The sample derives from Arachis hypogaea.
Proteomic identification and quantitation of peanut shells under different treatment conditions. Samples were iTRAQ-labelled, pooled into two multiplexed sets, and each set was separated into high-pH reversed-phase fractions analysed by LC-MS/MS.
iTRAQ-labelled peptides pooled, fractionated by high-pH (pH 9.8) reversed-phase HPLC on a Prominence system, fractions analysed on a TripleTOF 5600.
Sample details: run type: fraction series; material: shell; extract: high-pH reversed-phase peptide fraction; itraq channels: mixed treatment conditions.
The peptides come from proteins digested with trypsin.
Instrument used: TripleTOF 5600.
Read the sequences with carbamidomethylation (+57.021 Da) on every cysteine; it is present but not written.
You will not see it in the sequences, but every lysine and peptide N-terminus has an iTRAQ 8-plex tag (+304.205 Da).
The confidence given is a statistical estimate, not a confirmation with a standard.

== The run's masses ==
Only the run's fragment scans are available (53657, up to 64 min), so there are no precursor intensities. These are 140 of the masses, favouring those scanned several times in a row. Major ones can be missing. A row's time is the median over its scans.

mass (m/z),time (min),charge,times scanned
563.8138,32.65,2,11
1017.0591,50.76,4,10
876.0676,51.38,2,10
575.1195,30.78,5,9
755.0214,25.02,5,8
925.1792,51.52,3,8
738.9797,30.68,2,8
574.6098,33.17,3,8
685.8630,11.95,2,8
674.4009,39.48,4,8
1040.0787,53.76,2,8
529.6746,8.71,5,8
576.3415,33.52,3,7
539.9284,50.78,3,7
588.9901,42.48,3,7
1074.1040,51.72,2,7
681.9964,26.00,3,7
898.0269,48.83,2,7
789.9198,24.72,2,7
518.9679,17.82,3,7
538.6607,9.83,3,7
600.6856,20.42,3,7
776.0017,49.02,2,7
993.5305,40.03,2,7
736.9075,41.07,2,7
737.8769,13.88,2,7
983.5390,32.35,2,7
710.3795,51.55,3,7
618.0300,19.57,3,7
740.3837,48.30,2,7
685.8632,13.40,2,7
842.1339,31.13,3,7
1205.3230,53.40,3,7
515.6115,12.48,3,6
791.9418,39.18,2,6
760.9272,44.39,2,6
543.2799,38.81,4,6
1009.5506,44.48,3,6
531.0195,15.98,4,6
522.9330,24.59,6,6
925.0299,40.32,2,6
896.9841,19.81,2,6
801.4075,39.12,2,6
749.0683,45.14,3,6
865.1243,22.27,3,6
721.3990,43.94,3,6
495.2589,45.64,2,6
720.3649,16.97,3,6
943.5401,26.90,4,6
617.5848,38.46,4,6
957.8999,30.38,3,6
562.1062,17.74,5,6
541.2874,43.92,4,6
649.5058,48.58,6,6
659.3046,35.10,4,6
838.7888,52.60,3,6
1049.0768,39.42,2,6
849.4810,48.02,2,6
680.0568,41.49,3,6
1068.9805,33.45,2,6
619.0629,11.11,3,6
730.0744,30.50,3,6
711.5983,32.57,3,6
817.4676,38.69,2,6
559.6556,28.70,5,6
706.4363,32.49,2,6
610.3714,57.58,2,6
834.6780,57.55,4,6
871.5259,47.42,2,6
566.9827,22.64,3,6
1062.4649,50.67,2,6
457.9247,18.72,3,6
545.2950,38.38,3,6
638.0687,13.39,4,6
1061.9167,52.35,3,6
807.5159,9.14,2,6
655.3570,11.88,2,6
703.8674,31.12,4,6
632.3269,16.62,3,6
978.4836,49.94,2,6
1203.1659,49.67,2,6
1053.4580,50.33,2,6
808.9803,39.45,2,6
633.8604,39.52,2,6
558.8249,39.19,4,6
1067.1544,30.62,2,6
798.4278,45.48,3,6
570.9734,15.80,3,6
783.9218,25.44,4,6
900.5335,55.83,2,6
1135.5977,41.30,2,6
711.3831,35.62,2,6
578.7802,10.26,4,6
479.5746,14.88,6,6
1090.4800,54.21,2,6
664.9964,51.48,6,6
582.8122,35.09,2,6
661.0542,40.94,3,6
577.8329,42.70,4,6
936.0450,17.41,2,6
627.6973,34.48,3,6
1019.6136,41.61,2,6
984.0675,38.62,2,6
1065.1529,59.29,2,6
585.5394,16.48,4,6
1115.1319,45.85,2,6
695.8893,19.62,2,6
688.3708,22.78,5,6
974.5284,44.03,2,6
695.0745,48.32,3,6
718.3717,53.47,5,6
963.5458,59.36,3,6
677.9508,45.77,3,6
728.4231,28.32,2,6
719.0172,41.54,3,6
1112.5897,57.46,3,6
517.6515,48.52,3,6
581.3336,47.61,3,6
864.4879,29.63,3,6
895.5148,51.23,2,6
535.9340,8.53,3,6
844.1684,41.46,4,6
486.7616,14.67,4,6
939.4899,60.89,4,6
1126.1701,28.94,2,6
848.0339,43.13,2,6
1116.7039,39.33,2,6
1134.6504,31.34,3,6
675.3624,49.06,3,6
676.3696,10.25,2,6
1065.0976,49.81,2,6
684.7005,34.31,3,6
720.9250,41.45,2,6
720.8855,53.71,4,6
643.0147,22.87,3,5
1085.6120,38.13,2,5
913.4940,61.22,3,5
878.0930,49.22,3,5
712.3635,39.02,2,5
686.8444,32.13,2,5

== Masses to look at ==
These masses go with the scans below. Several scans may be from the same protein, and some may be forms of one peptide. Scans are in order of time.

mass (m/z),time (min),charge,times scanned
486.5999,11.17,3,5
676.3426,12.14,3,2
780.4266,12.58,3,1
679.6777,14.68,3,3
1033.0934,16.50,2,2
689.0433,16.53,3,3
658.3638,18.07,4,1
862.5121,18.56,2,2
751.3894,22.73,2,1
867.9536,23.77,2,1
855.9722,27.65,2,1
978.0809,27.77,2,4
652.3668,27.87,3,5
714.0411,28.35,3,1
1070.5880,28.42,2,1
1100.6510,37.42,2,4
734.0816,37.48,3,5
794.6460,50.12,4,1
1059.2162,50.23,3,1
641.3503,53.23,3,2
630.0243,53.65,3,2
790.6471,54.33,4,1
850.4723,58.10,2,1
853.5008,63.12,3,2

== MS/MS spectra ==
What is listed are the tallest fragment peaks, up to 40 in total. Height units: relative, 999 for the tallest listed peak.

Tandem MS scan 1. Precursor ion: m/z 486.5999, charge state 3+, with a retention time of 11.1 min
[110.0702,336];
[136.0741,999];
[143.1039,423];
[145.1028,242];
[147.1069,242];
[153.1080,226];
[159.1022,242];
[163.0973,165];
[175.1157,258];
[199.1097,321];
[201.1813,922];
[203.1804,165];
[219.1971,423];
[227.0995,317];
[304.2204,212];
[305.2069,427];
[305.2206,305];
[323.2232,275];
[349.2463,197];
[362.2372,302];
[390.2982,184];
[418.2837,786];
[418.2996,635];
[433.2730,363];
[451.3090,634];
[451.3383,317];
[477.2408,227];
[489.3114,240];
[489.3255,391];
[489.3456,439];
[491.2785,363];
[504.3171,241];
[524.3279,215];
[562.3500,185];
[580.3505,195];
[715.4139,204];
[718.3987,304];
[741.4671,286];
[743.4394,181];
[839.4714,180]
Putative IDs:
1. GEIYDVSQSR | high
Peak assignments: 136.0741 = Y immonium | 175.1157 = y1 | 362.2372 = b1 | 477.2408 = y4 | 491.2785 = b2

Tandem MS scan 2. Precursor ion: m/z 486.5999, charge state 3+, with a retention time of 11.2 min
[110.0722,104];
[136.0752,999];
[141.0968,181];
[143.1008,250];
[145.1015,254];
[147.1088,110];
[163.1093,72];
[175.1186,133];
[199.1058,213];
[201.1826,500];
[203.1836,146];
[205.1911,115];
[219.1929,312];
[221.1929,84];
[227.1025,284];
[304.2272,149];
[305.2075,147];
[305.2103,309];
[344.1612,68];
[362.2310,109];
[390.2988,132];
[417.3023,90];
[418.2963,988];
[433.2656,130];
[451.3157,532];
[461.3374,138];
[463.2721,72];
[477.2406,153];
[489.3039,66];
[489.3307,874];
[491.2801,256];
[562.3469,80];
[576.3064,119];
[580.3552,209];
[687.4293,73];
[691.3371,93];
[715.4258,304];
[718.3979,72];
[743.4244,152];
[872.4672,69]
Same precursor as scan 1 and at about the same time. Shared peaks include that scan's b1, b2, y1 and y4.
Putative IDs:
1. GEIYDVSQSR | very high
Peak assignments: 136.0752 = Y immonium | 175.1186 = y1 | 305.2103 = whole tag | 362.2310 = b1 | 477.2406 = y4 | 491.2801 = b2 | 576.3064 = y5 | 691.3371 = y6

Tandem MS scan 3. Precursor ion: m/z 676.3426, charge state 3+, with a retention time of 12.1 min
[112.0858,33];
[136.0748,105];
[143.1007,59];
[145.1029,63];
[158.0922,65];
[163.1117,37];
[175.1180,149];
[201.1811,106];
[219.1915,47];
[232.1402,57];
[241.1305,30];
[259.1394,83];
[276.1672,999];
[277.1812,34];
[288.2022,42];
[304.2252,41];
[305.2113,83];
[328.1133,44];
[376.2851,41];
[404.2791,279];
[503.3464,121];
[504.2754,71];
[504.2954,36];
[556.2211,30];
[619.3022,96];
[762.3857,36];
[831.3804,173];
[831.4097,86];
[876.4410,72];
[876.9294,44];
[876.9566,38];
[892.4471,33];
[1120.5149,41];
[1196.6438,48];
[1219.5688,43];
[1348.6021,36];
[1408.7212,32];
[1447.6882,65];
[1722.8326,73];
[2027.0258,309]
Putative IDs:
1. VVYTTGRDPDDLDTR | very high
Peak assignments: 112.0858 = R-17 immonium | 136.0748 = Y immonium | 158.0922 = y1-17 | 175.1180 = y1 | 259.1394 = y2-17 | 276.1672 = y2 | 305.2113 = whole tag | 328.1133 = internal DPD | 376.2851 = a1 | 404.2791 = b1 | 503.3464 = b2 | 504.2754 = y4 | 556.2211 = internal PDDLD | 619.3022 = y5 | 762.3857 = b11(2+) | 831.3804 = y7 | 876.4410 = b13(2+) | 1196.6438 = b8 | 1408.7212 = b10 | 2027.0258 = precursor

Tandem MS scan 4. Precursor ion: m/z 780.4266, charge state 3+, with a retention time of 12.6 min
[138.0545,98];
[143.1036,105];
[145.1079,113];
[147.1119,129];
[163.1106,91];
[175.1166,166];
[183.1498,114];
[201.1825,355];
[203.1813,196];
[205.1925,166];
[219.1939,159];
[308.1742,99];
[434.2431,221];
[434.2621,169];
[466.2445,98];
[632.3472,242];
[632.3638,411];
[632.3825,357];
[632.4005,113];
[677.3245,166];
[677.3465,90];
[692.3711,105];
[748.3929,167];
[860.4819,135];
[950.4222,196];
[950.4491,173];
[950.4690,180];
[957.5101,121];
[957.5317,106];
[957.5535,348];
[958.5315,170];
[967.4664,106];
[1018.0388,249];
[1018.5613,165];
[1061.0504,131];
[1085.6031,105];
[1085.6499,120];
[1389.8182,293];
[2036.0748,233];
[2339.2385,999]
Putative IDs:
1. EGGEASDKPIDSAVLSR | high
Peak assignments: 175.1166 = y1 | 308.1742 = y6-17(2+) | 434.2621 = b1 | 632.3638 = y6 | 677.3465 = b4 | 860.4819 = y8 | 950.4491 = b7 | 957.5317 = y9 | 1389.8182 = y10

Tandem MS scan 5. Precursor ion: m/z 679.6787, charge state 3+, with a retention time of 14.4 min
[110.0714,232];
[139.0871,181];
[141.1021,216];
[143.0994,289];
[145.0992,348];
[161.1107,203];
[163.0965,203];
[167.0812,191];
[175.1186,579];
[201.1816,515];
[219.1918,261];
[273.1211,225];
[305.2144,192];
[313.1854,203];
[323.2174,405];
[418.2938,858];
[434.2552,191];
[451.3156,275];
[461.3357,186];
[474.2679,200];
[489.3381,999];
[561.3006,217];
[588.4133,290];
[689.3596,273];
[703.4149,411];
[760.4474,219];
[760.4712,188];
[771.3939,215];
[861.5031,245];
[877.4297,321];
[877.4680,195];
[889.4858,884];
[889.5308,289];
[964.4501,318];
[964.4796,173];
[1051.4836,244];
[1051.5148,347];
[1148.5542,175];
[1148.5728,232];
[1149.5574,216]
Putative IDs:
1. LAVDGEPSSSTQSALDR | very high
Peak assignments: 175.1186 = y1 | 273.1211 = y2-17 | 305.2144 = whole tag | 418.2938 = b1 | 461.3357 = a2 | 474.2679 = y4 | 489.3381 = b2 | 561.3006 = y5 | 588.4133 = b3 | 689.3596 = y6 | 760.4474 = b5 | 861.5031 = a6 | 877.4297 = y8 | 889.4858 = b6 | 964.4796 = y9 | 1051.5148 = y10 | 1148.5542 = y11 | 1149.5574 = y11 13C

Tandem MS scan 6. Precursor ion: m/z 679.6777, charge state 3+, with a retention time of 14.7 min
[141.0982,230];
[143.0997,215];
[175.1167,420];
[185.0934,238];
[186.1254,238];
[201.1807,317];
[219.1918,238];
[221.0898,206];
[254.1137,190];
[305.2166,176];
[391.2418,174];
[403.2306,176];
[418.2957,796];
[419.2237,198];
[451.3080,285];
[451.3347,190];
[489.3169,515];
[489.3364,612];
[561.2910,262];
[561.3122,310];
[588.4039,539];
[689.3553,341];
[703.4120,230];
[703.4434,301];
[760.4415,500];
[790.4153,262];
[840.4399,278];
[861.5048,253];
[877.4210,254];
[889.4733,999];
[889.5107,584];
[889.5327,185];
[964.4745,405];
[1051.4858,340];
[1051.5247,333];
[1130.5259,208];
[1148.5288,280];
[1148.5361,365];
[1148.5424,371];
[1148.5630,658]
Same precursor as scan 5 and at about the same time. The peaks in common include scan 5's b3, b5, y1, y5, y6, y8, y9 and y11.
Putative IDs:
1. LAVDGEPSSSTQSALDR | very high
Peak assignments: 175.1167 = y1 | 185.0934 = internal PS | 403.2306 = y3 | 418.2957 = b1 | 489.3364 = b2 | 561.2910 = y5 | 588.4039 = b3 | 689.3553 = y6 | 760.4415 = b5 | 790.4153 = y7 | 877.4210 = y8 | 889.5107 = b6 | 964.4745 = y9 | 1051.4858 = y10 | 1130.5259 = y11-18 | 1148.5630 = y11

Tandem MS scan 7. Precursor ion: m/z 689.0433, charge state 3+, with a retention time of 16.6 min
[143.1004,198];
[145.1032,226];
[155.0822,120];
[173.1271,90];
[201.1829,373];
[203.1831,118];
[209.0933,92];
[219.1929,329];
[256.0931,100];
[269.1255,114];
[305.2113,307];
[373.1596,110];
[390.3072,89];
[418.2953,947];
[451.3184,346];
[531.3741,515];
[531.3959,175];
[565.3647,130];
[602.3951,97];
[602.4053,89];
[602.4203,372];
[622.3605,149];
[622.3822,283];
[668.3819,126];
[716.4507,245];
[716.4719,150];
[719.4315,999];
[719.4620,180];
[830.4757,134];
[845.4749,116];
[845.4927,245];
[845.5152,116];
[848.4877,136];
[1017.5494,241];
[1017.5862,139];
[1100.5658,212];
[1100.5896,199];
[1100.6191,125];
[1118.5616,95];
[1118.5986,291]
Putative IDs:
1. LLANEGDTVEPGNK | very high
Peak assignments: 155.0822 = internal PG | 269.1255 = internal PGN | 305.2113 = whole tag | 390.3072 = a1 | 418.2953 = b1 | 451.3184 = y1 | 531.3741 = b2 | 565.3647 = y2 | 602.4203 = b3 | 622.3822 = y3 | 716.4507 = b4 | 719.4315 = y4 | 830.4757 = y5-18 | 845.4927 = b5 | 848.4877 = y5 | 1017.5494 = b7 | 1100.5896 = b8-18 | 1118.5986 = b8

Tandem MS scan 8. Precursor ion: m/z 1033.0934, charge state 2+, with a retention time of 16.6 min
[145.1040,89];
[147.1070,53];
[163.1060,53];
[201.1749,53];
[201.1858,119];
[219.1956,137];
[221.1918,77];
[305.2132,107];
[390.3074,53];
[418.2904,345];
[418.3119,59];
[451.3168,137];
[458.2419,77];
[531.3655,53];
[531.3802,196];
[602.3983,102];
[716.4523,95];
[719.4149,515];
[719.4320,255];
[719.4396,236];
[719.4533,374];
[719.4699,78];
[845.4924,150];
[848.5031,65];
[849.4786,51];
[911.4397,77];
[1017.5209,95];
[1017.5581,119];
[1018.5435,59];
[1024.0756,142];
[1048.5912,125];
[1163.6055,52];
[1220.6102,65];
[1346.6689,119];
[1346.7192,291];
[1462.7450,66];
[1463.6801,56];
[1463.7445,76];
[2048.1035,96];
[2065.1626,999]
Same neutral mass as scan 7, in a different charge state and at about the same time. Shared peaks include that scan's b1, b2, b4, b5, b7, y1 and y4.
Putative IDs:
1. LLANEGDTVEPGNK | very high
Peak assignments: 305.2132 = whole tag | 390.3074 = a1 | 418.2904 = b1 | 451.3168 = y1 | 531.3802 = b2 | 716.4523 = b4 | 719.4320 = y4 | 845.4924 = b5 | 1017.5581 = b7 | 1024.0756 = precursor-18(2+) | 1048.5912 = y7 | 1163.6055 = y8 | 1346.7192 = b10 | 1463.7445 = y11

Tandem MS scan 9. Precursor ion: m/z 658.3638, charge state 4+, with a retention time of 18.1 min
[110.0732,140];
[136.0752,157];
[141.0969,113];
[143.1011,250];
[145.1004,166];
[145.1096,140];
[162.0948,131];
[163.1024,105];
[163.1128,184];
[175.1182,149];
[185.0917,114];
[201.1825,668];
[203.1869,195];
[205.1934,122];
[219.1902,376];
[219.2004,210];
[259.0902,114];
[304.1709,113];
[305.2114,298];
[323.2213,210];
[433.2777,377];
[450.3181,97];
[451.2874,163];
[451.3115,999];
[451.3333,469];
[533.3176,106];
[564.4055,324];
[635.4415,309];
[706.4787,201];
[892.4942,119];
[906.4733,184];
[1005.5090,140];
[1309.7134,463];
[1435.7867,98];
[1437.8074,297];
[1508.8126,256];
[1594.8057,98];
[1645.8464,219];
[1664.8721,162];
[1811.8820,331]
Putative IDs:
1. QKAEEDQASSEIAALK | very high
Peak assignments: 305.2114 = whole tag | 433.2777 = b1 | 451.3115 = y1 | 564.4055 = y2 | 635.4415 = y3 | 706.4787 = y4 | 906.4733 = b11(2+) | 1309.7134 = b6 | 1437.8074 = b7 | 1508.8126 = b8 | 1664.8721 = b10-18

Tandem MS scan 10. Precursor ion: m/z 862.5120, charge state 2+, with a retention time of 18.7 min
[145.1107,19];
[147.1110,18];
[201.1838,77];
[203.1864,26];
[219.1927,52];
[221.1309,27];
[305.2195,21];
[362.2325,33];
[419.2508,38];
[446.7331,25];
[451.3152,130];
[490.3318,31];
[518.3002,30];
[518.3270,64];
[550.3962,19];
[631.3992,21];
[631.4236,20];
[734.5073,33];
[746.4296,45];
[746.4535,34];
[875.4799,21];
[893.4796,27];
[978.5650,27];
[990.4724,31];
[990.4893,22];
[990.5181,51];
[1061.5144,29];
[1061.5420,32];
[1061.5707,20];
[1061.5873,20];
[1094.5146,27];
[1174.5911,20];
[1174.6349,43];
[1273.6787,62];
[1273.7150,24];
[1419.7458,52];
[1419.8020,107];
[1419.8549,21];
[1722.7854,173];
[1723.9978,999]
Putative IDs:
1. GGVIDEDALVK | very high
Peak assignments: 362.2325 = b1 | 419.2508 = b2 | 451.3152 = y1 | 490.3318 = a3 | 518.3270 = b3 | 550.3962 = y2 | 631.3992 = b4 | 734.5073 = y4 | 746.4296 = b5 | 875.4799 = b6 | 978.5650 = y6 | 990.5181 = b7 | 1061.5420 = b8 | 1174.6349 = b9 | 1273.6787 = b10 | 1723.9978 = precursor

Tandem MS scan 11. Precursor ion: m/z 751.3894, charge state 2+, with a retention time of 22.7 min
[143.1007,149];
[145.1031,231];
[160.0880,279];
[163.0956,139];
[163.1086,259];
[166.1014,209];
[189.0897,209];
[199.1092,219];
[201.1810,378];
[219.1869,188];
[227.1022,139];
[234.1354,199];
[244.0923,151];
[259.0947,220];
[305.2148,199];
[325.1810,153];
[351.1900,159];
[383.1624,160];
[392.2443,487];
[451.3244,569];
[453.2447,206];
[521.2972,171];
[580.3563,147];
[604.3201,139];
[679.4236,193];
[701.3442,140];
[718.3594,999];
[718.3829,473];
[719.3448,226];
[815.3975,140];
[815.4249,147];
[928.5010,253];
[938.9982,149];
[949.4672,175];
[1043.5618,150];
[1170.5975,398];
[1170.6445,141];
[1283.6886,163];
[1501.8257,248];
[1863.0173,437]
Putative IDs:
1. SPDNPLNQIAE | very high
Peak assignments: 392.2443 = b1 | 453.2447 = internal PLNQ | 604.3201 = b3 | 701.3442 = b4-17 | 718.3594 = b4 | 815.4249 = b5 | 928.5010 = b6 | 1170.5975 = b8 | 1283.6886 = b9

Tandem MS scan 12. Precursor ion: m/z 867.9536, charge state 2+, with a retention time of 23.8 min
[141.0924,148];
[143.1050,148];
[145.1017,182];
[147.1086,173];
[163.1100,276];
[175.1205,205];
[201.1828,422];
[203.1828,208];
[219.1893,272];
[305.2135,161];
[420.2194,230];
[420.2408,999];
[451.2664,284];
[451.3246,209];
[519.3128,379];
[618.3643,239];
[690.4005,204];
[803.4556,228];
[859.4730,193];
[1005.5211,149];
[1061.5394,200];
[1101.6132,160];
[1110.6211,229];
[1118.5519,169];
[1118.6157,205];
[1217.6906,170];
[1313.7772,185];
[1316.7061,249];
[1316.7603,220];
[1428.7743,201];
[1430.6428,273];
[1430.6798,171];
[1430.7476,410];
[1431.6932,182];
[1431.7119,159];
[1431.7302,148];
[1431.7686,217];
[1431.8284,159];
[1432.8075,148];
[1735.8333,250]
Putative IDs:
1. SFGFNQSPDLYR | low
Peak assignments: 175.1205 = y1 | 305.2135 = whole tag | 451.2664 = y3

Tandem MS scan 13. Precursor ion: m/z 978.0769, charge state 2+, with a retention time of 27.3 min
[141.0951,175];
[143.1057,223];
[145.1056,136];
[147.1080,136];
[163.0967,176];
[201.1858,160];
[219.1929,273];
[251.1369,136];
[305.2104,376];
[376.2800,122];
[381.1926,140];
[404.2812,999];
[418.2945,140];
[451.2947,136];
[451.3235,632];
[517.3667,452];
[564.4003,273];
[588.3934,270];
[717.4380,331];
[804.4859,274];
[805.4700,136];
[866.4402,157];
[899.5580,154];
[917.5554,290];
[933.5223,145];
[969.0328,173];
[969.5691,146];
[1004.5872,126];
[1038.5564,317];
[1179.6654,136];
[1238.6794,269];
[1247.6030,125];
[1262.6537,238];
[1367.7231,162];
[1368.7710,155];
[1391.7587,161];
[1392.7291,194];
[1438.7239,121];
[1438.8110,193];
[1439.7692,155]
Putative IDs:
1. VIAESLSEEEIK | very high
Peak assignments: 305.2104 = whole tag | 376.2800 = a1 | 404.2812 = b1 | 451.3235 = y1 | 517.3667 = b2 | 564.4003 = y2 | 588.3934 = b3 | 717.4380 = b4 | 804.4859 = b5 | 805.4700 = y4-17 | 899.5580 = b6-18 | 917.5554 = b6 | 933.5223 = y5-18 | 1004.5872 = b7 | 1038.5564 = y6 | 1238.6794 = y8 | 1262.6537 = b9 | 1367.7231 = y9

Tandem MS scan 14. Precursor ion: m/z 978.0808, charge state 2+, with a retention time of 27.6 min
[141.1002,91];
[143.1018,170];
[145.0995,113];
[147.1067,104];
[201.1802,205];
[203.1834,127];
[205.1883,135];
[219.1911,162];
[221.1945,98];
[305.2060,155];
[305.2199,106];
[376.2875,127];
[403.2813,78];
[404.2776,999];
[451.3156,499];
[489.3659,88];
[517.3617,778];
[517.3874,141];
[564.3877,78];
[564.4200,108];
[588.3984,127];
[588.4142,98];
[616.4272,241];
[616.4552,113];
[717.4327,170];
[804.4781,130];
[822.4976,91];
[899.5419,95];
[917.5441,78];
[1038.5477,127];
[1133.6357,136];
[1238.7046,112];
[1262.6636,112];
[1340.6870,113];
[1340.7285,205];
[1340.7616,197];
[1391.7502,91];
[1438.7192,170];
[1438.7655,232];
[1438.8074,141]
The same precursor as scan 13 and at about the same time. Recurring here: that scan's b3, b4, b5, b6, b9, y1, y2 and y6.
Putative IDs:
1. VIAESLSEEEIK | very high
Peak assignments: 376.2875 = a1 | 404.2776 = b1 | 451.3156 = y1 | 489.3659 = a2 | 517.3617 = b2 | 564.3877 = y2 | 588.3984 = b3 | 717.4327 = b4 | 804.4781 = b5 | 822.4976 = y4 | 899.5419 = b6-18 | 917.5441 = b6 | 1038.5477 = y6 | 1133.6357 = b8 | 1262.6636 = b9 | 1438.7655 = y10

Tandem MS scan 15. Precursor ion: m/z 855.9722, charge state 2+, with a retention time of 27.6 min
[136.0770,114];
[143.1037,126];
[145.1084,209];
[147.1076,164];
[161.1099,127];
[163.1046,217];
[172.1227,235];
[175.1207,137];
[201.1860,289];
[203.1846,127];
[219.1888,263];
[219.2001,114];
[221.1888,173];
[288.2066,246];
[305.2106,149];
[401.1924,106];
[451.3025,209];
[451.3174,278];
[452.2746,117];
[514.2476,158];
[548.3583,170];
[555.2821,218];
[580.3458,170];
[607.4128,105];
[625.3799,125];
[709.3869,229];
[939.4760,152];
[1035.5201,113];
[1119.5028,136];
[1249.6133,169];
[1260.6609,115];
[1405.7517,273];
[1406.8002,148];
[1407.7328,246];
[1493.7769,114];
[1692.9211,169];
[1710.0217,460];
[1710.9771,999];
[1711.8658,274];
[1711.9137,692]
Putative IDs:
1. FGAEMVFSSK | high
Peak assignments: 305.2106 = whole tag | 451.3174 = y1 | 452.2746 = b1 | 580.3458 = b3 | 625.3799 = y3 | 709.3869 = b4 | 939.4760 = b6

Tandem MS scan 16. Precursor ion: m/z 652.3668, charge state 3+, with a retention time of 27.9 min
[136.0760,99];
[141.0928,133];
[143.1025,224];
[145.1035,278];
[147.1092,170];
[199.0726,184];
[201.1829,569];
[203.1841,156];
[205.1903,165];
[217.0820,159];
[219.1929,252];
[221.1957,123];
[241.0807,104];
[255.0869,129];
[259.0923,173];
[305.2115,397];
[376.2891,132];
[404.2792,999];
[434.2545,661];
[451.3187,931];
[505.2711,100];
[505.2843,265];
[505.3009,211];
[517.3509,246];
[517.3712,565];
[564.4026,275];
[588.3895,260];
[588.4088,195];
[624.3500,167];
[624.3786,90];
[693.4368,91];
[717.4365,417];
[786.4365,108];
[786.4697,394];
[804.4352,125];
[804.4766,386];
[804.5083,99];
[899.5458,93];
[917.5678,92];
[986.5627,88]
Same neutral mass as scan 13, at another charge. Shared peaks include scan 13's b1, b2, b4, b5, b6, y1 and y2.
Putative IDs:
1. VIAESLSEEEIK | very high
Peak assignments: 199.0726 = internal ES-18 | 217.0820 = internal ES | 241.0807 = internal EE-18 | 259.0923 = internal EE | 305.2115 = whole tag | 376.2891 = a1 | 404.2792 = b1 | 451.3187 = y1 | 517.3712 = b2 | 564.4026 = y2 | 588.4088 = b3 | 693.4368 = y3 | 717.4365 = b4 | 786.4697 = b5-18 | 804.4766 = b5 | 899.5458 = b6-18 | 917.5678 = b6 | 986.5627 = b7-18

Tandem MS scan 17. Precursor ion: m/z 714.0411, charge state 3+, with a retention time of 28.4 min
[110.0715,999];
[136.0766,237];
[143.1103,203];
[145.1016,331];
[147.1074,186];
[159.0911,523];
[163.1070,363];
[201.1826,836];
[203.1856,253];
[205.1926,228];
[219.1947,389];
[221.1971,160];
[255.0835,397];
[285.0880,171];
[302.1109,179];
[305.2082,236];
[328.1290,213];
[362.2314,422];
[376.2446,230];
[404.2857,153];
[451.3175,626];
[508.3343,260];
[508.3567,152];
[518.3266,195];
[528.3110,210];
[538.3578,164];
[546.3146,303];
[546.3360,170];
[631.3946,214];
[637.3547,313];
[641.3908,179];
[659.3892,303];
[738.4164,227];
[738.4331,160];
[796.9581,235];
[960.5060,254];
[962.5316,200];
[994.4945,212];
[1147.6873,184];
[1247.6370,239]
Putative IDs:
1. GPSIWDAFSHTEGK | very high
Peak assignments: 110.0715 = H immonium | 159.0911 = W immonium | 362.2314 = b1 | 451.3175 = y1 | 508.3343 = y2 | 518.3266 = a3 | 528.3110 = b3-18 | 546.3146 = b3 | 641.3908 = b4-18 | 738.4331 = y4 | 960.5060 = b6 | 962.5316 = y6 | 1247.6370 = b9-18

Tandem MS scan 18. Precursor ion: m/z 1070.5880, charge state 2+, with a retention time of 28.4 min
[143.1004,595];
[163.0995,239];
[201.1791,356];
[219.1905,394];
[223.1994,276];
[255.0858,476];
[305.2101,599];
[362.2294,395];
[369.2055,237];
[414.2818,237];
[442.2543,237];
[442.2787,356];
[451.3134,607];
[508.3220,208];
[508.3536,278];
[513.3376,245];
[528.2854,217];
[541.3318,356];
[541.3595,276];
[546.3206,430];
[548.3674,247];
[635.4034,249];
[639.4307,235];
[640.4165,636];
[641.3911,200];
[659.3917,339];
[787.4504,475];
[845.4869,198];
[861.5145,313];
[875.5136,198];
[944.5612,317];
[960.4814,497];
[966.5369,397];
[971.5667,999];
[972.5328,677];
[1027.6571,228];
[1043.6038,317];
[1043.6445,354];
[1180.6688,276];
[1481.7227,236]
The same neutral mass as scan 17, in a different charge state and at about the same time. The peaks in common include scan 17's b1, b3 and y1.
Putative IDs:
1. GPSIWDAFSHTEGK | high
Peak assignments: 305.2101 = whole tag | 362.2294 = b1 | 451.3134 = y1 | 546.3206 = b3 | 641.3911 = b4-18 | 659.3917 = b4 | 845.4869 = b5 | 1481.7227 = y10

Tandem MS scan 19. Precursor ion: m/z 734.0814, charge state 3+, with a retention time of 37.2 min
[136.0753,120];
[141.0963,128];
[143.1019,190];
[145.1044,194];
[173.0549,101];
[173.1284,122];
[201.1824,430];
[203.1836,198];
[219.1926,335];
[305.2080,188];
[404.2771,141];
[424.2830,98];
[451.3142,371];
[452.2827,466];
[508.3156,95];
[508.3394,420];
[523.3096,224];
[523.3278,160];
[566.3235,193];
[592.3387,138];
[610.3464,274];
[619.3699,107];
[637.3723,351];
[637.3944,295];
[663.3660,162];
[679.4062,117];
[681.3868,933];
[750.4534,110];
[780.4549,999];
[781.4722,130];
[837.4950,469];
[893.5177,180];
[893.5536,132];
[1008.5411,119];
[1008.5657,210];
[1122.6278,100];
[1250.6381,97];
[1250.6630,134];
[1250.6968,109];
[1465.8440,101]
Putative IDs:
1. FASAVLDGGQISIEGK | very high
Peak assignments: 173.0549 = internal DG | 424.2830 = a1 | 451.3142 = y1 | 452.2827 = b1 | 508.3394 = y2 | 523.3096 = b2 | 592.3387 = b3-18 | 610.3464 = b3 | 619.3699 = y3-18 | 637.3723 = y3 | 663.3660 = b4-18 | 681.3868 = b4 | 750.4534 = y4 | 780.4549 = b5 | 837.4950 = y5 | 893.5536 = b6 | 1008.5657 = b7 | 1122.6278 = b9 | 1250.6630 = b10

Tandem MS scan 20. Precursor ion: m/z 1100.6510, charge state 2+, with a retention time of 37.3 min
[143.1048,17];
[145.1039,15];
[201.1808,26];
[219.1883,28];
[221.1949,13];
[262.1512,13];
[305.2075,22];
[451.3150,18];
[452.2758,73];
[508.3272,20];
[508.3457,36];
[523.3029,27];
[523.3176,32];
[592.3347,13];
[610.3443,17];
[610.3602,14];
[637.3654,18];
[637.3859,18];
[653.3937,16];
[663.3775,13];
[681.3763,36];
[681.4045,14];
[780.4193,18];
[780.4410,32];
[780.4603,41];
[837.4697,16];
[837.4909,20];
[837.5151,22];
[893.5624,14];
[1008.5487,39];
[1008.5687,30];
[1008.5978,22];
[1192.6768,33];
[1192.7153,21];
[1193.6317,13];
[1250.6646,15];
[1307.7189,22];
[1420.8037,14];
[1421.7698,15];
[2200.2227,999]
The same neutral mass as scan 19, at another charge and at about the same time. The peaks in common include scan 19's b4, b5, b7, b10, y1, y2, y3 and y5.
Putative IDs:
1. FASAVLDGGQISIEGK | very high
Peak assignments: 451.3150 = y1 | 452.2758 = b1 | 508.3457 = y2 | 523.3176 = b2 | 592.3347 = b3-18 | 610.3443 = b3 | 637.3859 = y3 | 653.3937 = a4 | 663.3775 = b4-18 | 681.3763 = b4 | 780.4603 = b5 | 837.4909 = y5 | 1008.5687 = b7 | 1192.6768 = y9 | 1250.6646 = b10 | 1307.7189 = y10 | 1420.8037 = y11

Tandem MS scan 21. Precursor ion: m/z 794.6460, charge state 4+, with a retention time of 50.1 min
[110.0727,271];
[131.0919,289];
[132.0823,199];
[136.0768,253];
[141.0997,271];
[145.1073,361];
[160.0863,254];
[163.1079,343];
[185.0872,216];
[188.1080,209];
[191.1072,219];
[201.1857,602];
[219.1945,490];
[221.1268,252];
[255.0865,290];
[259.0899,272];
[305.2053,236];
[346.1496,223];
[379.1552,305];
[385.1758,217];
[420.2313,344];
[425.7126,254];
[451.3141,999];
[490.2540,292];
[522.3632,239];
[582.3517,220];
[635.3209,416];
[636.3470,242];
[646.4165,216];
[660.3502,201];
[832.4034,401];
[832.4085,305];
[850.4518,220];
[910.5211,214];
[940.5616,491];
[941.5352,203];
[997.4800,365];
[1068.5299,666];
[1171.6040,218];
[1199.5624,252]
Putative IDs:
1. DSQNTFAMLTTFNEVDM(+15.99)TNLMK | high
2. DSQNTFAM(+15.99)LTTFNEVDMTNLMK | very low
Peak assignments, assuming the first: 420.2313 = b1 | 451.3141 = y1 | 582.3517 = y2 | 635.3209 = b3 | 636.3470 = y8(2+) | 832.4085 = b5-18 | 910.5211 = y5 | 997.4800 = b6 | 1068.5299 = b7 | 1199.5624 = b8

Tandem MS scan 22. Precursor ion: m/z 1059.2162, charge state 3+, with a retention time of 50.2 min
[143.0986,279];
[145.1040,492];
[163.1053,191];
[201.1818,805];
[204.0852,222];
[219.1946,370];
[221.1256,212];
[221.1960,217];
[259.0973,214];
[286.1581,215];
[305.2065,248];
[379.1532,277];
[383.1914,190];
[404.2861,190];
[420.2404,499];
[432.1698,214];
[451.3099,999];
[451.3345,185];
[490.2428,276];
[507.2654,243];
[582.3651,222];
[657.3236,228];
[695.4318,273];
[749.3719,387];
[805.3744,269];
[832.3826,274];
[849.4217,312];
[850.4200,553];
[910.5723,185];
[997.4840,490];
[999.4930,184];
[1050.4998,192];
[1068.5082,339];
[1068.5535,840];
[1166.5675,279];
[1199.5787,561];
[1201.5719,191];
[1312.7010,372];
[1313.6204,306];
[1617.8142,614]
The same neutral mass as scan 21, in a different charge state and at about the same time. The peaks in common include scan 21's b1, b6, b7, b8, y1 and y2.
Putative IDs:
1. DSQNTFAMLTTFNEVDM(+15.99)TNLMK | high
Peak assignments: 420.2404 = b1 | 451.3099 = y1 | 507.2654 = b2 | 582.3651 = y2 | 695.4318 = y3 | 749.3719 = b4 | 850.4200 = b5 | 997.4840 = b6 | 1050.4998 = b7-18 | 1068.5082 = b7 | 1199.5787 = b8

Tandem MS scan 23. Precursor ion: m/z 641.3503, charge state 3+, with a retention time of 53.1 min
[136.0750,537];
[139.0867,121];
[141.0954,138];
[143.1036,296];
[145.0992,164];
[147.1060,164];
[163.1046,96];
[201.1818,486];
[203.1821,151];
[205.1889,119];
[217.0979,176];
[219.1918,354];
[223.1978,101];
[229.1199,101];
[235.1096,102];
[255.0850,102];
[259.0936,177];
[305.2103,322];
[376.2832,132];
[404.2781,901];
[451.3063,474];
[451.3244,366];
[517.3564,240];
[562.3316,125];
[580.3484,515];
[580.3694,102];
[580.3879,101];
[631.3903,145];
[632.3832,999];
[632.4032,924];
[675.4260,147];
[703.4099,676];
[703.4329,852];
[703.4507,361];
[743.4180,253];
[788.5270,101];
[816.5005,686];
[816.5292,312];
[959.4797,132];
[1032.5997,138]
Putative IDs:
1. VLDALFSEYEK | very high
Peak assignments: 136.0750 = Y immonium | 305.2103 = whole tag | 376.2832 = a1 | 404.2781 = b1 | 451.3244 = y1 | 517.3564 = b2 | 580.3694 = y2 | 632.3832 = b3 | 675.4260 = a4 | 703.4329 = b4 | 743.4180 = y3 | 816.5005 = b5 | 959.4797 = y5 | 1032.5997 = b7-18

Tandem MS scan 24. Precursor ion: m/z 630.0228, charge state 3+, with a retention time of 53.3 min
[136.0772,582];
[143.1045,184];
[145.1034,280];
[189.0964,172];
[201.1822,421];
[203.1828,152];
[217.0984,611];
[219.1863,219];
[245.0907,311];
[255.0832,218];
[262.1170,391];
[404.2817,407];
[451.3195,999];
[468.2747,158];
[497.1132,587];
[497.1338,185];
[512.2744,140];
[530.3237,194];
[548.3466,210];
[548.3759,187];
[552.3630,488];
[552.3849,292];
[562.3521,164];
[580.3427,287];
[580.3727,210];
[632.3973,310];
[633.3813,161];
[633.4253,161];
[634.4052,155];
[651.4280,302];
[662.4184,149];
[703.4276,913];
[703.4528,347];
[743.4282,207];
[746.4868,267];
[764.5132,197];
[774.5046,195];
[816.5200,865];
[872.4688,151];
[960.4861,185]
Putative IDs:
1. VLDALLSEYEK | very high
Peak assignments: 136.0772 = Y immonium | 404.2817 = b1 | 451.3195 = y1 | 562.3521 = y2-18 | 632.3973 = b3 | 703.4276 = b4 | 743.4282 = y3 | 816.5200 = b5 | 872.4688 = y4

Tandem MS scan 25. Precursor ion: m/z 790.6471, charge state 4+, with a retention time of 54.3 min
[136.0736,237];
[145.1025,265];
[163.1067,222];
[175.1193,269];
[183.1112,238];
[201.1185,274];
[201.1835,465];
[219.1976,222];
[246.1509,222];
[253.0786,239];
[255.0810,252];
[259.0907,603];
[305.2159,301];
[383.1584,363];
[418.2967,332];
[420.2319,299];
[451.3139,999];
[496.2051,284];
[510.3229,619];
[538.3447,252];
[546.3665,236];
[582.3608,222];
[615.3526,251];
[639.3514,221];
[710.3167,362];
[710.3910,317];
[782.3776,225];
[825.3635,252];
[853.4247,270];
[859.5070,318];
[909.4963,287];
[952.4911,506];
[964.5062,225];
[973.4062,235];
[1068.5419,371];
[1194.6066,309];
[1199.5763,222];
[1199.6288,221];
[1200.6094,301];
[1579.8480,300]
Against scan 21, this peptide measures about 16.00 Da lighter. The peaks in common include scan 21's b1, b7, b8, y1 and y2.
Putative IDs:
1. DSQNTFAMLTTFNEVDMTNLMK | low
Peak assignments: 305.2159 = whole tag | 420.2319 = b1 | 451.3139 = y1 | 582.3608 = y2 | 1068.5419 = b7 | 1199.5763 = b8

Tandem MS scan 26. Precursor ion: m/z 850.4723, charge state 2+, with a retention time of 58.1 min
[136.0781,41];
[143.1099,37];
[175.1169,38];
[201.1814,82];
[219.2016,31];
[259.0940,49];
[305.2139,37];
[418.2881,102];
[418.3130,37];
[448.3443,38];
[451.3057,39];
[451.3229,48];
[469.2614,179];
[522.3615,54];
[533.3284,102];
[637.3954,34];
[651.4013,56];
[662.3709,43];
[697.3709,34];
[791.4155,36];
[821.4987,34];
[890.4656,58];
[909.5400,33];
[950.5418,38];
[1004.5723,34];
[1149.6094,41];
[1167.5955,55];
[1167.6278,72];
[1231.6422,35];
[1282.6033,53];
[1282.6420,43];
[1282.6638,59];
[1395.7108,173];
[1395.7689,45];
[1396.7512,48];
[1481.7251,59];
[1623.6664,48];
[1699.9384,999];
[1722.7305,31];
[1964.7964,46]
Putative IDs:
1. LDEEVILDFFR | very high
Peak assignments: 175.1169 = y1 | 305.2139 = whole tag | 469.2614 = y3 | 533.3284 = b2 | 662.3709 = b3 | 697.3709 = y5 | 791.4155 = b4 | 1149.6094 = y9-18 | 1282.6420 = y10 | 1699.9384 = precursor

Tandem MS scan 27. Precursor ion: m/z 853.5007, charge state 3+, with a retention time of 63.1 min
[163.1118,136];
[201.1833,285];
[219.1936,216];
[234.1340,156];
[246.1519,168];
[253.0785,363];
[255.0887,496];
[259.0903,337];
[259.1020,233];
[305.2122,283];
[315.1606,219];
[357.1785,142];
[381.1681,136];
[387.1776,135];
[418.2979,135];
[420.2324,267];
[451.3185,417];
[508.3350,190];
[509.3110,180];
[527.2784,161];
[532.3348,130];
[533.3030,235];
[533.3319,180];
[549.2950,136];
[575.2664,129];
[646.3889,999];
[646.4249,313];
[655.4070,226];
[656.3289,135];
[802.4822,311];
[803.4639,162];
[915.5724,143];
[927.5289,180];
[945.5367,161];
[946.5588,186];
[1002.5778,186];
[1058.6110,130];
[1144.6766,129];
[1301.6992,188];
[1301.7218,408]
Putative IDs:
1. DILPTTINEIAASIFFGK | very high
Peak assignments: 305.2122 = whole tag | 357.1785 = internal INE | 420.2324 = b1 | 451.3185 = y1 | 508.3350 = y2 | 527.2784 = internal PTTIN | 533.3319 = b2 | 655.4070 = y3 | 656.3289 = internal PTTINE | 802.4822 = y4 | 915.5724 = y5 | 927.5289 = b6-18 | 1002.5778 = y6 | 1144.6766 = y8 | 1301.7218 = b9

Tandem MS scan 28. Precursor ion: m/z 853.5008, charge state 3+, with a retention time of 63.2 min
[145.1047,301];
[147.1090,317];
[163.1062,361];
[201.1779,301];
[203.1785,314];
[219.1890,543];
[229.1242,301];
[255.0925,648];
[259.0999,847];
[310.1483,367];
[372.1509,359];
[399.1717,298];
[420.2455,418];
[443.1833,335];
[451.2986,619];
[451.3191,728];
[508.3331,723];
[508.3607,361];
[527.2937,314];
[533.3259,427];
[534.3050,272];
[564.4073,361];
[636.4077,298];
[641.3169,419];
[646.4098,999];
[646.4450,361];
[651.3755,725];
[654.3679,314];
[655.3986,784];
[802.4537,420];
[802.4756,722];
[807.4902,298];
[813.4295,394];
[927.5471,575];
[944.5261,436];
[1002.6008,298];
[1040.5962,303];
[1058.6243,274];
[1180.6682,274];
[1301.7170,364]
The same precursor as scan 27 and at about the same time. Shared peaks include that scan's b2, b9, y1, y2, y3, y4 and y6.
Putative IDs:
1. DILPTTINEIAASIFFGK | very high
Peak assignments: 420.2455 = b1 | 451.3191 = y1 | 508.3331 = y2 | 533.3259 = b2 | 646.4098 = b3 | 655.3986 = y3 | 802.4756 = y4 | 927.5471 = b6-18 | 1002.6008 = y6 | 1058.6243 = b7 | 1301.7170 = b9

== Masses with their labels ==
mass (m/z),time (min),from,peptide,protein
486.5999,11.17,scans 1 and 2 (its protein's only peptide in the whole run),GEIYDVSQSR,Cytochrome b5 heme-binding domain-containing protein (A0A445CZB2) (rests on one peptide)
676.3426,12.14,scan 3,VVYTTGRDPDDLDTR,D-3-phosphoglycerate dehydrogenase (A0A444ZB77)
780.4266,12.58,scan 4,EGGEASDKPIDSAVLSR,non-specific serine/threonine protein kinase (A0A445DJR0)
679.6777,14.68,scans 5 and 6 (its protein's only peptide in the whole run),LAVDGEPSSSTQSALDR,Nuclear pore complex protein (A0A445BGY9) (rests on one peptide)
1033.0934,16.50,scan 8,LLANEGDTVEPGNK,dihydrolipoyllysine-residue succinyltransferase (A0A445C3D4)
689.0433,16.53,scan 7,LLANEGDTVEPGNK,dihydrolipoyllysine-residue succinyltransferase (A0A445C3D4)
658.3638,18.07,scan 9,QKAEEDQASSEIAALK,GB1/RHD3-type G domain-containing protein (A0A445DQX3)
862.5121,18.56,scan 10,GGVIDEDALVK,D-3-phosphoglycerate dehydrogenase (A0A444ZB77)
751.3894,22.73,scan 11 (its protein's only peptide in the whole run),SPDNPLNQIAE,Coiled-coil domain-containing protein (A0A444XTY9) (rests on one peptide)
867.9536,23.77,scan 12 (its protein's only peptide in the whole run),SFGFNQSPDLYR (uncertain),"Peptidase S54 rhomboid domain-containing protein (A0A445AZ75), if the peptide is right (rests on one peptide)"
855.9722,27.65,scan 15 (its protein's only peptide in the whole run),FGAEMVFSSK,ISWI chromatin-remodeling complex ATPase (A0A445C2G8) (rests on one peptide)
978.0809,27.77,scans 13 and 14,VIAESLSEEEIK,non-specific serine/threonine protein kinase (A0A445DJR0)
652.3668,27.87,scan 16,VIAESLSEEEIK,non-specific serine/threonine protein kinase (A0A445DJR0)
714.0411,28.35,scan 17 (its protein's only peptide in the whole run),GPSIWDAFSHTEGK,Beta-glucosidase (A0A444XZY0) (rests on one peptide)
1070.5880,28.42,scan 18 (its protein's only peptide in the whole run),GPSIWDAFSHTEGK,Beta-glucosidase (A0A444XZY0) (rests on one peptide)
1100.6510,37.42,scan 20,FASAVLDGGQISIEGK,D-3-phosphoglycerate dehydrogenase (A0A444ZB77)
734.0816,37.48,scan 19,FASAVLDGGQISIEGK,D-3-phosphoglycerate dehydrogenase (A0A444ZB77)
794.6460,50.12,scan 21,DSQNTFAMLTTFNEVDM(+15.99)TNLMK (site uncertain),dihydrolipoyllysine-residue succinyltransferase (A0A445C3D4)
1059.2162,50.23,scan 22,DSQNTFAMLTTFNEVDM(+15.99)TNLMK,dihydrolipoyllysine-residue succinyltransferase (A0A445C3D4)
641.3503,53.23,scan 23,VLDALFSEYEK,GB1/RHD3-type G domain-containing protein (A0A445DQX3)
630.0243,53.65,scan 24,VLDALLSEYEK,a variant or close relative of GB1/RHD3-type G domain-containing protein (A0A445DQX3)
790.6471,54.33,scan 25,DSQNTFAMLTTFNEVDMTNLMK (uncertain),"dihydrolipoyllysine-residue succinyltransferase (A0A445C3D4), if the peptide is right"
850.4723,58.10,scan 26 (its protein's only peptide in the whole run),LDEEVILDFFR,KIB1-4 beta-propeller domain-containing protein (A0A445CYL2) (rests on one peptide)
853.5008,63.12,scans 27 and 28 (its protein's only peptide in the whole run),DILPTTINEIAASIFFGK,DNA-directed RNA polymerase subunit (A0A445BZE3) (rests on one peptide)

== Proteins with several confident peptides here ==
- Scans 3, 10, 19 and 20: 3 peptides of D-3-phosphoglycerate dehydrogenase (Ahy_B04g068939, A0A444ZB77). These scans cover residues 318-328, 440-454 and 518-533 of its 629 residues.
- Scans 4, 13, 14 and 16: 2 peptides of non-specific serine/threonine protein kinase (Ahy_A04g021220, A0A445DJR0). These scans cover residues 347-363 and 380-391 of its 535 residues.
- Scans 7, 8, 21 and 22: 2 peptides of dihydrolipoyllysine-residue succinyltransferase (Ahy_A07g031272, A0A445C3D4). These scans cover residues 152-165 and 260-281 of its 471 residues. Scan 25 may belong here too.
- Scans 9, 23 and 24: 3 peptides of GB1/RHD3-type G domain-containing protein (Ahy_A03g011504, A0A445DQX3) or of its close relatives.